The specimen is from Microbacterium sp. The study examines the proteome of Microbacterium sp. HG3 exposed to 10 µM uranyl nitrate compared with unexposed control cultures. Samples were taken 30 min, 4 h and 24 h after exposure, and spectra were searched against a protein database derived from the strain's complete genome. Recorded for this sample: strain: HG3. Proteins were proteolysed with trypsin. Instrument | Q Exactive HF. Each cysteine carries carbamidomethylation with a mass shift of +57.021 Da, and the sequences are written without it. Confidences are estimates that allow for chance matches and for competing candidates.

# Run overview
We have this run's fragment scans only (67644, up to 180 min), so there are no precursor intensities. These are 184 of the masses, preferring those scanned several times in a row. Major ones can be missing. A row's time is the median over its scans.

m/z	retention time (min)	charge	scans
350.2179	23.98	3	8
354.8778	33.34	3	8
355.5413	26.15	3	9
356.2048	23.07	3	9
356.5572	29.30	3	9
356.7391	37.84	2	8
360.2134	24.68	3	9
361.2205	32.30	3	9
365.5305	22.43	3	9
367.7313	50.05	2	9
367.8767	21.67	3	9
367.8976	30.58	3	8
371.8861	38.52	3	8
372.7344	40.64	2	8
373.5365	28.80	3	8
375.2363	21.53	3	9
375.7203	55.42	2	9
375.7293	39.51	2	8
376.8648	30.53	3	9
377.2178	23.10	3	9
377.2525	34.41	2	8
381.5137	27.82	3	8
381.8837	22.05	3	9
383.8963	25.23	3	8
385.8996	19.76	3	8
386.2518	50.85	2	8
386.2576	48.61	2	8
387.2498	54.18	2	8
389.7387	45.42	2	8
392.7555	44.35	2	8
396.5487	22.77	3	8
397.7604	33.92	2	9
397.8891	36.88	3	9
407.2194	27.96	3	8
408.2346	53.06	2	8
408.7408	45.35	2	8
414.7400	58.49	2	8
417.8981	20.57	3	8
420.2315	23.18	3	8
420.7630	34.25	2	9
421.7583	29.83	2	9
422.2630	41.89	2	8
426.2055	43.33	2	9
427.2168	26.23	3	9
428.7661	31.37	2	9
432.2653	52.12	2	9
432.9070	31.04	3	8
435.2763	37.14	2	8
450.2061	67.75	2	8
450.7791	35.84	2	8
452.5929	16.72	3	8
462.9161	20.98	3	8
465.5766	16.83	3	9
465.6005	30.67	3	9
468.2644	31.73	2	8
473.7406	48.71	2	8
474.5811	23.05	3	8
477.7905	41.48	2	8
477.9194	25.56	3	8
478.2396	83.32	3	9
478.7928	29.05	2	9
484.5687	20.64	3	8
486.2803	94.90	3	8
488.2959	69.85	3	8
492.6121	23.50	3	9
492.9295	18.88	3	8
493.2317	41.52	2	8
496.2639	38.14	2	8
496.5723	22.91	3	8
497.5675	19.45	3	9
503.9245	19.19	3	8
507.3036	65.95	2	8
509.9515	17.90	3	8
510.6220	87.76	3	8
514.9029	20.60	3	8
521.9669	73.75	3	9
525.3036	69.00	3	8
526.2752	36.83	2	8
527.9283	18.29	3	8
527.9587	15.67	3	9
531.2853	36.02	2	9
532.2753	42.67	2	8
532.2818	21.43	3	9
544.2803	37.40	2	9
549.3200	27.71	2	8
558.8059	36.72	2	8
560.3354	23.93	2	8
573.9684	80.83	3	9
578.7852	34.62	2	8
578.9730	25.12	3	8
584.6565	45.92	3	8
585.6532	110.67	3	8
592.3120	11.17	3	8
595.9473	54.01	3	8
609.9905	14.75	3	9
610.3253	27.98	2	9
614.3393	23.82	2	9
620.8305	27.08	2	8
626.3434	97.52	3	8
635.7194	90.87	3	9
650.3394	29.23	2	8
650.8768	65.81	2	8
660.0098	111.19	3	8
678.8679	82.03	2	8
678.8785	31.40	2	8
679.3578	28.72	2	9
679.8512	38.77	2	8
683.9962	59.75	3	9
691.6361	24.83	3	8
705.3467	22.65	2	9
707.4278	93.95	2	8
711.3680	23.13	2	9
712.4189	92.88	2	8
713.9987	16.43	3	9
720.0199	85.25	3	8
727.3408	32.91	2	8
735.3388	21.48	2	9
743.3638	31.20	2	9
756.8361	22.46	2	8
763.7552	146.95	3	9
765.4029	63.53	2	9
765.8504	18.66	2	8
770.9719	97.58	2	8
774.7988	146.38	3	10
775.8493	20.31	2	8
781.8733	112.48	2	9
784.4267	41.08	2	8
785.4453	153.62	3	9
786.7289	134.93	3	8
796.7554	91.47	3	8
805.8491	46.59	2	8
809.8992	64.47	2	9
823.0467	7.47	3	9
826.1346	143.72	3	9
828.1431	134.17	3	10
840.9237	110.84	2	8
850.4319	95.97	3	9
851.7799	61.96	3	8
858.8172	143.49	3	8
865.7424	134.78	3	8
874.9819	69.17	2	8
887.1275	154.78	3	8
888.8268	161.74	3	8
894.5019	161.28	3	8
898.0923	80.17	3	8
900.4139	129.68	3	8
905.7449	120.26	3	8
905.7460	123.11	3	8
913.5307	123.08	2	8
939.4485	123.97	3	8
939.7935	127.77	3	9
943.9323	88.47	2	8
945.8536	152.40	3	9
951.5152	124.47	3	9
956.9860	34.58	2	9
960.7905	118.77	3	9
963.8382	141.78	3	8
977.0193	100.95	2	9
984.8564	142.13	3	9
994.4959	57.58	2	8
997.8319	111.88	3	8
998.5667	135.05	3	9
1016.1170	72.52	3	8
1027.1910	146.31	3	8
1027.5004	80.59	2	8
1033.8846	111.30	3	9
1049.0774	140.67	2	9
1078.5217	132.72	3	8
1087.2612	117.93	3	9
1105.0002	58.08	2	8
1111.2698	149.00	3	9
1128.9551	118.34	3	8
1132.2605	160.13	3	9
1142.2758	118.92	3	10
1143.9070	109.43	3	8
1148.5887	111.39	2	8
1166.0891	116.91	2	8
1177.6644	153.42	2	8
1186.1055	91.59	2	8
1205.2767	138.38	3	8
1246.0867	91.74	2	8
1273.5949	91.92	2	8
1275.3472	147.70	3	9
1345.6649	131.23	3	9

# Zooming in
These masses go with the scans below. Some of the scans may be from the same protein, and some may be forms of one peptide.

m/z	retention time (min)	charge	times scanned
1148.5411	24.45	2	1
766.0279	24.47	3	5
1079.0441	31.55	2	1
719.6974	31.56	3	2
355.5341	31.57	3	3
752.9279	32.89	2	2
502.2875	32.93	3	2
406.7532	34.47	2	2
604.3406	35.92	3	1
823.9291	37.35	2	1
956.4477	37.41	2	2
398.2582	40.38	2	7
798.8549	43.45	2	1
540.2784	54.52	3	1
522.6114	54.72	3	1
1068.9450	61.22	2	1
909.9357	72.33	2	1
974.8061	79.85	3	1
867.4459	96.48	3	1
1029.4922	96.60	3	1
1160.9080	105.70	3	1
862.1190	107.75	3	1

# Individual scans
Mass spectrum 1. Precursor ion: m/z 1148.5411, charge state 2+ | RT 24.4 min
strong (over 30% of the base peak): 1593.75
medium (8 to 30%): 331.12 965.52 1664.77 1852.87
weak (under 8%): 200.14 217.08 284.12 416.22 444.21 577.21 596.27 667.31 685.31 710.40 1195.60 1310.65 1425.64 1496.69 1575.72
Top candidate: SENLSTAPADDETPSAHAIQNK [very high]
Peak identities: y(15) at 1593.75, b(3) at 331.12, y(9) at 965.52, y(16) at 1664.77, y(18) at 1852.87, y(14) at 1496.69, a(4) at 416.22, y(6) at 710.40, b(4) at 444.21, y(15)-18 at 1575.72, b(7)-18 at 685.31, y(11) at 1195.60, b(2) at 217.08, internal PAD at 284.12, y(13) at 1425.64, y(12) at 1310.65

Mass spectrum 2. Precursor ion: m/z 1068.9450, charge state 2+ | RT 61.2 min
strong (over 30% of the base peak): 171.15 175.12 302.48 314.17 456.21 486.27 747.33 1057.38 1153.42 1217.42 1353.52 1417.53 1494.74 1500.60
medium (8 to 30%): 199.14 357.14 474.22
Top candidate: VVDSTAFSLCM[Oxidation]DNNM[Oxidation]NMR [low]; VVDSTAFSLCM[Oxidation]DNNMNM[Oxidation]R [very low]; VVDSTAFSLCMDNNM[Oxidation]NM[Oxidation]R [very low]
Localization is not certain.
Peak identities for the leading candidate: y(11) at 1417.53, y(9) at 1217.42, y(9)-64 at 1153.42, a(2) at 171.15, y(12)-64 at 1500.60, b(3) at 314.17, y(1) at 175.12, y(8) at 1057.38, b(2) at 199.14

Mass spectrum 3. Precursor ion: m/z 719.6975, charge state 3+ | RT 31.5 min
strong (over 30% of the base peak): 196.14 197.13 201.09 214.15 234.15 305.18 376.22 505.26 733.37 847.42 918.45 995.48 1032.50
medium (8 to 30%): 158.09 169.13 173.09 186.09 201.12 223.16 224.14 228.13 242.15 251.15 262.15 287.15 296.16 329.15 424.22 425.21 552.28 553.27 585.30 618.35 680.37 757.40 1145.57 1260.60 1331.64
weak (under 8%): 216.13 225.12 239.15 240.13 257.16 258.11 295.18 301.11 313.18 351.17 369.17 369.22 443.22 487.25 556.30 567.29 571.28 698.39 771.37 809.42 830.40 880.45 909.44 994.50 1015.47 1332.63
Top candidate: QIAEQKQADLNANDIEAASK [very high]
Peak identities: a(2) at 214.15, y(8) at 847.42, y(9) at 918.45, y(10) at 1032.50, y(4) at 376.22, b(9)-17 at 995.48, internal AE at 201.09, y(5) at 505.26, y(7) at 733.37, y(2) at 234.15, y(3) at 305.18, y(6) at 618.35, b(2) at 242.15, b(5)-18 at 552.28, b(3)-17 at 296.16, y(8)^2+ at 424.22, b(2)-18 at 224.14, y(13) at 1331.64, b(4)-17 at 425.21, y(12) at 1260.60, internal NA at 186.09, internal AE-28 at 173.09, internal NA-28 at 158.09, y(11) at 1145.57, internal LN at 228.13, internal AEQ at 329.15, b(5)-17 at 553.27, b(6)-18 at 680.37, b(7)-17 at 809.42, y(2)-18 at 216.13, y(10)-17 at 1015.47, internal KQAD at 443.22, b(3) at 313.18, b(3)-18 at 295.18, internal EQ at 258.11, b(9)-18 at 994.50, b(6) at 698.39, internal QK at 257.16, y(5)-18 at 487.25, b(8)-17 at 880.45, b(2)-17 at 225.12, internal AND at 301.11

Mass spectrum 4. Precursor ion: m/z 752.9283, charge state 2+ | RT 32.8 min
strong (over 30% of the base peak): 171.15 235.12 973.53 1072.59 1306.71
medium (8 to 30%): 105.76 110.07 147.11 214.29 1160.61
Top candidate: VVPHVDLEREALK [high]
Peak identities: internal PH at 235.12, y(11) at 1306.71, y(9) at 1072.59, a(2) at 171.15, y(8) at 973.53, y(1) at 147.11, immonium H at 110.07

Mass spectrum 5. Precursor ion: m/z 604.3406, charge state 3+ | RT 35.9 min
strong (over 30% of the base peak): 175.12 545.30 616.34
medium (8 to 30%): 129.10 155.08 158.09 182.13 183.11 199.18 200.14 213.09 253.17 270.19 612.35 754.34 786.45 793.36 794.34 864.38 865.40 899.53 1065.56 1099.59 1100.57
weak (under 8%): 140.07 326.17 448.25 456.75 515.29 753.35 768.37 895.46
Top candidate: LREIERDLGIAPTTAR [high]
Peak identities: y(1) at 175.12, y(5) at 545.30, y(6) at 616.34, b(2)-17 at 253.17, b(9)-17 at 1065.56, y(1)-17 at 158.09, y(9) at 899.53, y(8) at 786.45, b(2) at 270.19, b(7)-17 at 895.46, y(4) at 448.25, b(7)^2+ at 456.75

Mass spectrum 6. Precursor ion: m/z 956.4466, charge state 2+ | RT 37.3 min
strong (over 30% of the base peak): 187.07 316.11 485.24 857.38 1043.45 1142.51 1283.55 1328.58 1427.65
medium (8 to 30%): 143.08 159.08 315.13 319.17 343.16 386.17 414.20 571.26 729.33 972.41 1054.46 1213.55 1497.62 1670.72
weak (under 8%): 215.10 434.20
Top candidate: AAVDGAVDAVADGASAHDSGR [very high]
Peak identities: y(11) at 1043.45, y(9) at 857.38, y(14) at 1328.58, internal DA at 187.07, y(12) at 1142.51, b(6) at 485.24, y(15) at 1427.65, y(10) at 972.41, y(13) at 1213.55, y(3) at 319.17, internal ADGA at 315.13, b(5) at 414.20, internal AVDG at 343.16, b(2) at 143.08, y(7) at 729.33, internal AS at 159.08, y(18) at 1670.72, y(5) at 571.26, internal VD at 215.10, y(4) at 434.20

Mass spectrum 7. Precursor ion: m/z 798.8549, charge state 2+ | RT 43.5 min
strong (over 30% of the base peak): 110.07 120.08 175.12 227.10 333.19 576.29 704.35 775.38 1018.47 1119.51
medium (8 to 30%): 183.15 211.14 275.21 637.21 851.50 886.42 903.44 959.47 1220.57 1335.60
Top candidate: GGFDTTDQAQGWSAR [very high]
Peak identities: immonium F at 120.08, y(7) at 775.38, y(10) at 1119.51, y(9) at 1018.47, y(5) at 576.29, y(3) at 333.19, y(6) at 704.35, y(1) at 175.12, y(8) at 903.44, y(11) at 1220.57, y(8)-17 at 886.42, y(12) at 1335.60

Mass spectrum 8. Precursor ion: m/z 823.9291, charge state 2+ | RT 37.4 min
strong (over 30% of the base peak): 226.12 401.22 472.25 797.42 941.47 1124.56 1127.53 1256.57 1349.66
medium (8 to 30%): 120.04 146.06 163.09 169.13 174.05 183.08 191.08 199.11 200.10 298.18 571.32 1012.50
Top candidate: TPVPQPPEGEGVVANR [high]
Peak identities: y(11) at 1124.56, y(8)^2+ at 401.22, y(13) at 1349.66, b(2) at 199.11, b(3) at 298.18

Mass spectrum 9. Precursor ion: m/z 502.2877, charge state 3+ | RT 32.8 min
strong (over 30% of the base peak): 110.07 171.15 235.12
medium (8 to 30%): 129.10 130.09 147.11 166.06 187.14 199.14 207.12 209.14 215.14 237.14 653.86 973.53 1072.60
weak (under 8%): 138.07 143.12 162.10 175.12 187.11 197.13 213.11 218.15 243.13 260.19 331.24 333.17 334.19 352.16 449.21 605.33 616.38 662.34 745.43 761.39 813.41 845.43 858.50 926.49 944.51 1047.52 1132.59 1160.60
Same neutral mass as scan 4, in a different charge state and at about the same time. The peaks in common include that scan's y(1), y(8) and y(9).
Top candidate: VVPHVDLEREALK [very high]
Peak identities: a(2) at 171.15, internal PH at 235.12, immonium H at 110.07, y(1) at 147.11, y(9) at 1072.60, y(1)-18 at 129.10, y(1)-17 at 130.09, b(2) at 199.14, y(8) at 973.53, internal PH-28 at 207.12, internal HV at 237.14, internal HV-28 at 209.14, y(11)^2+ at 653.86, internal LE-28 at 215.14, y(7) at 858.50, internal VPH at 334.19, y(10)^2+ at 605.33, internal PHVD at 449.21, internal LE at 243.13, y(5) at 616.38, y(2) at 260.19, y(3) at 331.24, y(6) at 745.43, internal HVD at 352.16, internal VP at 197.13

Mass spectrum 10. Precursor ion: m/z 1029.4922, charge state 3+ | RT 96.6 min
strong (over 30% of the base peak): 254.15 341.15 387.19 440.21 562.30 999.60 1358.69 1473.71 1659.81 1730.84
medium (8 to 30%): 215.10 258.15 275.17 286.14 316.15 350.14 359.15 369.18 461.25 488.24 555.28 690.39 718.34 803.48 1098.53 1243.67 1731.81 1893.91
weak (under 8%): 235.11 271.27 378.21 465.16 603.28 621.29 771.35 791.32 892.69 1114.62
Top candidate: ATVDAYDGSVTLYAWDDEDPVLKTWQK [very high]
Peak identities: y(8) at 999.60, b(3)-18 at 254.15, y(13) at 1659.81, y(14) at 1730.84, b(4) at 387.19, y(12) at 1473.71, b(5)-18 at 440.21, y(11) at 1358.69, y(4) at 562.30, y(15) at 1893.91, internal VD at 215.10, internal VDA at 286.14, y(5) at 690.39, internal TVD at 316.15, y(6) at 803.48, b(4)-18 at 369.18, internal DAY at 350.14, y(10) at 1243.67, y(2)-17 at 258.15, internal DGSV at 359.15, y(3) at 461.25, y(2) at 275.17, b(6)-18 at 603.28, internal AY at 235.11, y(9) at 1114.62, b(6) at 621.29, internal TLY at 378.21

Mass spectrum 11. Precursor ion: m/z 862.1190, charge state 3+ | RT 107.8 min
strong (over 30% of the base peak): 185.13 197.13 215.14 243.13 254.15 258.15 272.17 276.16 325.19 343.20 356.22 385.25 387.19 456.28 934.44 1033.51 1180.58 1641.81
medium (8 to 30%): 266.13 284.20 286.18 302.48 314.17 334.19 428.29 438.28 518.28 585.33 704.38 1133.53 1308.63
Top candidate: LGITALELMPVHQFVDDSVLEEK picked at isotope +1 [high]
Peak identities: internal LE at 243.13, internal IT at 215.14, internal AL at 185.13, y(14) at 1641.81, y(10) at 1180.58, y(2) at 276.16, y(3)-18 at 387.19, y(9) at 1033.51, y(8) at 934.44, internal GITA at 343.20, y(2)-18 at 258.15, b(5) at 456.28, b(4) at 385.25, internal PV at 197.13, internal LEL at 356.22, b(3) at 284.20, y(4) at 518.28, y(6) at 704.38, internal PVH at 334.19, a(5) at 428.29, y(11) at 1308.63, internal HQ at 266.13, internal ITA at 286.18, internal ALE at 314.17, b(5)-18 at 438.28

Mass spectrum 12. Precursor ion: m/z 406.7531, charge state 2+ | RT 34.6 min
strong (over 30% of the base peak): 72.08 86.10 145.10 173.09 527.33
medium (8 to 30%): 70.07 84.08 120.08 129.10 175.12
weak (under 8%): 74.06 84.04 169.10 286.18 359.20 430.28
Top candidate: TALPALAR [very high]
Protein: Glycosyl transferase (F6W70_12365, A0A4Y4B7L0, Microbacterium maritypicum)
Peak identities: immonium L/I at 86.10, b(2) at 173.09, y(5) at 527.33, a(2) at 145.10, immonium P at 70.07, y(1) at 175.12, internal PA at 169.10, y(4) at 430.28, b(3) at 286.18, a(1) at 74.06

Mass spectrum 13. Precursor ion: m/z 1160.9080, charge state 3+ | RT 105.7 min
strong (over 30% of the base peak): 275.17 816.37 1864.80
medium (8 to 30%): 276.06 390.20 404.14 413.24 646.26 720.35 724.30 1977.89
Top candidate: IALDCWGIAATAEELGSNQDRNFLLTTQDGAK picked at isotope +2 [low]
Peak identities: y(3) at 275.17, b(7) at 816.37, b(4) at 413.24, y(7) at 720.35, internal DC at 276.06, y(4) at 390.20, internal CWG at 404.14

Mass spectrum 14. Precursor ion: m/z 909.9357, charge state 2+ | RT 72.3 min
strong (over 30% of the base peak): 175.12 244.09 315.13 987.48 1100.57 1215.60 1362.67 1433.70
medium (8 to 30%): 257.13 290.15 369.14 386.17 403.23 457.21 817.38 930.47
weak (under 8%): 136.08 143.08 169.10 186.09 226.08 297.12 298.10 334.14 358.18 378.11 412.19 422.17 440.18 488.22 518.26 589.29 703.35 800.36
Top candidate: AANEAFDLGLNNADIDR [very high]
Peak identities: y(9) at 987.48, y(12) at 1362.67, y(11) at 1215.60, y(10) at 1100.57, y(1) at 175.12, y(13) at 1433.70, internal ANE at 315.13, internal NE at 244.09, y(7) at 817.38, y(3) at 403.23, b(4) at 386.17, b(4)-17 at 369.14, b(3) at 257.13, b(5) at 457.21, y(8) at 930.47, y(2) at 290.15, internal ANE-18 at 297.12, y(5) at 589.29, b(5)-17 at 440.18, y(6) at 703.35, internal AN at 186.09, a(4) at 358.18, internal NE-18 at 226.08, y(7)-17 at 800.36, y(4) at 518.26, internal AFD at 334.14, b(2) at 143.08

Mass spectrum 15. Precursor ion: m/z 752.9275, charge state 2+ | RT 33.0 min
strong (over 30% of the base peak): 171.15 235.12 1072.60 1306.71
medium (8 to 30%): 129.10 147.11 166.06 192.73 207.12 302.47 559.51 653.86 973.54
Same neutral mass as scan 9, at another charge and at about the same time. Shared peaks include that scan's y(1), y(8), y(9) and y(11)^2+.
Top candidate: VVPHVDLEREALK [high]
Peak identities: internal PH at 235.12, y(9) at 1072.60, a(2) at 171.15, y(11) at 1306.71, y(8) at 973.54, y(1) at 147.11, y(11)^2+ at 653.86, y(1)-18 at 129.10, internal PH-28 at 207.12

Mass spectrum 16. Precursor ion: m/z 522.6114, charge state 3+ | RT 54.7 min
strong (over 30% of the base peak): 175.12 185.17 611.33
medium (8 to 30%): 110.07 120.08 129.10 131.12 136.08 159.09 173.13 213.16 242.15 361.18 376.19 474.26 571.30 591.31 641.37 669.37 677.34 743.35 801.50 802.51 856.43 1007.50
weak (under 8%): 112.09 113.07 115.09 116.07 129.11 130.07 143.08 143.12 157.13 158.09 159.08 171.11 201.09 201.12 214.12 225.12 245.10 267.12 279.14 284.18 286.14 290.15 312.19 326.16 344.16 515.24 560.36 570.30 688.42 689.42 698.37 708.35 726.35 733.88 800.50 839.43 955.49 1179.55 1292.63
Top candidate: VLGDWRLDHLADR [very high]
Peak identities: a(2) at 185.17, y(1) at 175.12, y(5) at 611.33, y(9)^2+ at 591.31, b(2) at 213.16, immonium H at 110.07, internal DWRL at 571.30, immonium W at 159.09, y(11)^2+ at 677.34, y(3) at 361.18, y(4) at 474.26, y(1)-17 at 158.09, y(12)^2+ at 733.88, y(7) at 839.43, y(6) at 726.35, internal LG-28 at 143.12, immonium R-17 at 112.09, internal LGD at 286.14, b(8) at 955.49, internal LG at 171.11, internal GDWR at 515.24, y(6)-18 at 708.35, y(2) at 290.15, immonium R at 129.11, y(3)-17 at 344.16

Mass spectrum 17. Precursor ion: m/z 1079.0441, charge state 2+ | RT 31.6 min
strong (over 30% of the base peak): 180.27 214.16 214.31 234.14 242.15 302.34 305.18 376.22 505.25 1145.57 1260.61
The same neutral mass as scan 3, in a different charge state and at about the same time. Recurring here: that scan's b(2), y(2), y(3), y(4), y(5), y(11) and y(12).
Top candidate: QIAEQKQADLNANDIEAASK [high]
Peak identities: y(11) at 1145.57, y(3) at 305.18, y(2) at 234.14, y(12) at 1260.61, y(4) at 376.22, y(5) at 505.25, b(2) at 242.15, a(2) at 214.16

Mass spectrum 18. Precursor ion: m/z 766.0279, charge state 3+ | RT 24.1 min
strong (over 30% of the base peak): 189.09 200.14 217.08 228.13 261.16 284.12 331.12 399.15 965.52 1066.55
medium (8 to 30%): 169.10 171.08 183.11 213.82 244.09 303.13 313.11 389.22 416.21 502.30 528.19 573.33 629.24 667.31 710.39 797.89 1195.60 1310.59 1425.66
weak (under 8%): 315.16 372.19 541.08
The same neutral mass as scan 1, in a different charge state and at about the same time. The peaks in common include scan 1's b(2), b(3), y(6), y(9), y(11) and y(13).
Top candidate: SENLSTAPADDETPSAHAIQNK [very high]
Peak identities: b(3) at 331.12, b(2) at 217.08, y(9) at 965.52, internal NL-28 at 200.14, a(2) at 189.09, internal PAD at 284.12, y(2) at 261.16, internal NL at 228.13, internal PADD at 399.15, y(3) at 389.22, internal NLST at 416.21, internal PADDET at 629.24, internal AP at 169.10, y(13) at 1425.66, y(6) at 710.39, y(4) at 502.30, internal PADDE at 528.19, internal EN at 244.09, b(3)-18 at 313.11, y(5) at 573.33, a(3) at 303.13, y(11) at 1195.60, y(3)-17 at 372.19

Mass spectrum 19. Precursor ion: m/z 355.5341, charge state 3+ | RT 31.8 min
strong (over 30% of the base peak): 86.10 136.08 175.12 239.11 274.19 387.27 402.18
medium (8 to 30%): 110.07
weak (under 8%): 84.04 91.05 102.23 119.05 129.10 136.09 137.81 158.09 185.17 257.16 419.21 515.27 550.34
Top candidate: THYIYLVR [very high]
Protein: Histidine phosphatase family protein (NMQ05_10355, A0ACD4B1V2, Microbacterium maritypicum)
Peak identities: immonium Y at 136.08, immonium L/I at 86.10, b(3) at 402.18, y(3) at 387.27, b(2) at 239.11, y(2) at 274.19, y(1) at 175.12, immonium H at 110.07, y(1)-17 at 158.09, b(4) at 515.27, y(2)-17 at 257.16, y(4) at 550.34

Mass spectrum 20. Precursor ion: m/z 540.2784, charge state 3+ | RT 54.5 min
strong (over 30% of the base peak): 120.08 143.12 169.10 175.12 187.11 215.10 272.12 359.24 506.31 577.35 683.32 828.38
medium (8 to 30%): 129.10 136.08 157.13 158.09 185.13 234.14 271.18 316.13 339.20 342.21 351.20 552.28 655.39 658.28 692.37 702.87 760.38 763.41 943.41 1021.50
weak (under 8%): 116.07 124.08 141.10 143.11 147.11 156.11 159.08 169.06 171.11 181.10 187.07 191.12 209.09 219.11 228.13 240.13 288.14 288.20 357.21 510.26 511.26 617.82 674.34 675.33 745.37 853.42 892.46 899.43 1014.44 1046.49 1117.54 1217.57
Top candidate: VDGIGREEADAFALR [very high]
Peak identities: immonium F at 120.08, y(1) at 175.12, internal GI-28 at 143.12, y(5) at 577.35, a(2) at 187.11, b(2) at 215.10, y(4) at 506.31, y(3) at 359.24, b(3) at 272.12, y(13)^2+ at 702.87, y(6) at 692.37, y(14)^2+ at 760.38, y(9) at 1021.50, internal AL-28 at 157.13, internal AL at 185.13, y(7) at 763.41, y(2)-17 at 271.18, y(3)-17 at 342.21, y(1)-17 at 158.09, internal AF-28 at 191.12, y(2) at 288.20, internal AD-28 at 159.08, y(8) at 892.46, y(11)^2+ at 617.82, internal GI at 171.11, internal AD at 187.07, internal AF at 219.11, internal GIG at 228.13

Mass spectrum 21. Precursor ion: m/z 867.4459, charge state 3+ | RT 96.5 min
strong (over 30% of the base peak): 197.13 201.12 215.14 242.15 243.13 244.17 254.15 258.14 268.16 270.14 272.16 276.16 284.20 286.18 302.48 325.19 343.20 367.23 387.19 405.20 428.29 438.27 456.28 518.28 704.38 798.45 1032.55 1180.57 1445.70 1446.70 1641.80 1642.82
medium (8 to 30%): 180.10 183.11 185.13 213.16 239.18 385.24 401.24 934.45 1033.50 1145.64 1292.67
Top candidate: LGITALELM[Oxidation]PVHQFVDDSVLEEK picked at isotope +1 [high]
Peak identities: y(2) at 276.16, internal GITA at 343.20, y(4) at 518.28, internal GIT at 272.16, internal GIT-18 at 254.15, y(3)-18 at 387.19, y(14) at 1641.80, y(2)-18 at 258.14, internal ITA at 286.18, y(3) at 405.20, b(3) at 284.20, b(5)-18 at 438.27, internal ITA-18 at 268.16, y(12) isotope at 1446.70, y(6) at 704.38, y(12) at 1445.70, b(5) at 456.28, a(5) at 428.29, b(4)-18 at 367.23, y(10) at 1180.57, b(4) at 385.24, y(8) at 934.45, y(9) at 1033.50

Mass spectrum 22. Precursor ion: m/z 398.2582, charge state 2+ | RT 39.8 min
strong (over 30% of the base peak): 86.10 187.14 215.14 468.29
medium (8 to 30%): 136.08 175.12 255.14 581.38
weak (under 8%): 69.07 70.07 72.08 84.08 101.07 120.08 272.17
Top candidate: TILPVPR [very high]
Protein: Bifunctional enzyme IspD/IspF (ispD, A0AAJ5SFP0, Microbacterium maritypicum)
Peak identities: a(2) at 187.14, immonium L/I at 86.10, y(4) at 468.29, b(2) at 215.14, y(5) at 581.38, y(1) at 175.12, y(2)-17 at 255.14, y(2) at 272.17, immonium P at 70.07, immonium V at 72.08

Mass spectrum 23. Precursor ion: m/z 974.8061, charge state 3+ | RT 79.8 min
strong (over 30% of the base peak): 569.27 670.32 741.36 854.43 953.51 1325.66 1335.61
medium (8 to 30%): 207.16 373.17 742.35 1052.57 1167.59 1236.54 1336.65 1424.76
Top candidate: LNPDHSVSVGDDVYVGTDVVLATGSYSR [high]
Peak identities: y(7) at 741.36, y(9) at 953.51, y(8) at 854.43, y(13) at 1325.66, y(5) at 569.27, y(6) at 670.32, b(13) at 1335.61, y(10) at 1052.57, internal VGTD at 373.17, b(12) at 1236.54, y(14) at 1424.76, y(11) at 1167.59

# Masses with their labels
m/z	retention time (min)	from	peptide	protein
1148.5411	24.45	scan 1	SENLSTAPADDETPSAHAIQNK	-
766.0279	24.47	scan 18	SENLSTAPADDETPSAHAIQNK	-
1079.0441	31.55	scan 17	QIAEQKQADLNANDIEAASK	-
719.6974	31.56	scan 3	QIAEQKQADLNANDIEAASK	-
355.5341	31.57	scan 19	THYIYLVR	Histidine phosphatase family protein (A0ACD4B1V2)
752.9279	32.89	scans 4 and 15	VVPHVDLEREALK	-
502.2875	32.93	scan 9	VVPHVDLEREALK	-
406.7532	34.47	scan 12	TALPALAR	Glycosyl transferase (A0A4Y4B7L0)
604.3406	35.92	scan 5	LREIERDLGIAPTTAR	-
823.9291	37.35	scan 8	TPVPQPPEGEGVVANR	-
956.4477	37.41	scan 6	AAVDGAVDAVADGASAHDSGR	-
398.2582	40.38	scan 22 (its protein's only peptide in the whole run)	TILPVPR	ispD (rests on one peptide)
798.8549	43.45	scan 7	GGFDTTDQAQGWSAR	-
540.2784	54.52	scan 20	VDGIGREEADAFALR	-
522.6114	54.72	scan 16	VLGDWRLDHLADR	-
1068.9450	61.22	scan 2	VVDSTAFSLCM[Oxidation]DNNM[Oxidation]NMR (site uncertain)	-
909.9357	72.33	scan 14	AANEAFDLGLNNADIDR	-
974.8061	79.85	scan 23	LNPDHSVSVGDDVYVGTDVVLATGSYSR	-
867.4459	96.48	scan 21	LGITALELM[Oxidation]PVHQFVDDSVLEEK picked at isotope +1	-
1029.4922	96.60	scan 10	ATVDAYDGSVTLYAWDDEDPVLKTWQK	-
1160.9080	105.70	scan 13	IALDCWGIAATAEELGSNQDRNFLLTTQDGAK picked at isotope +2 (uncertain)	-
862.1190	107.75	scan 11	LGITALELMPVHQFVDDSVLEEK picked at isotope +1	-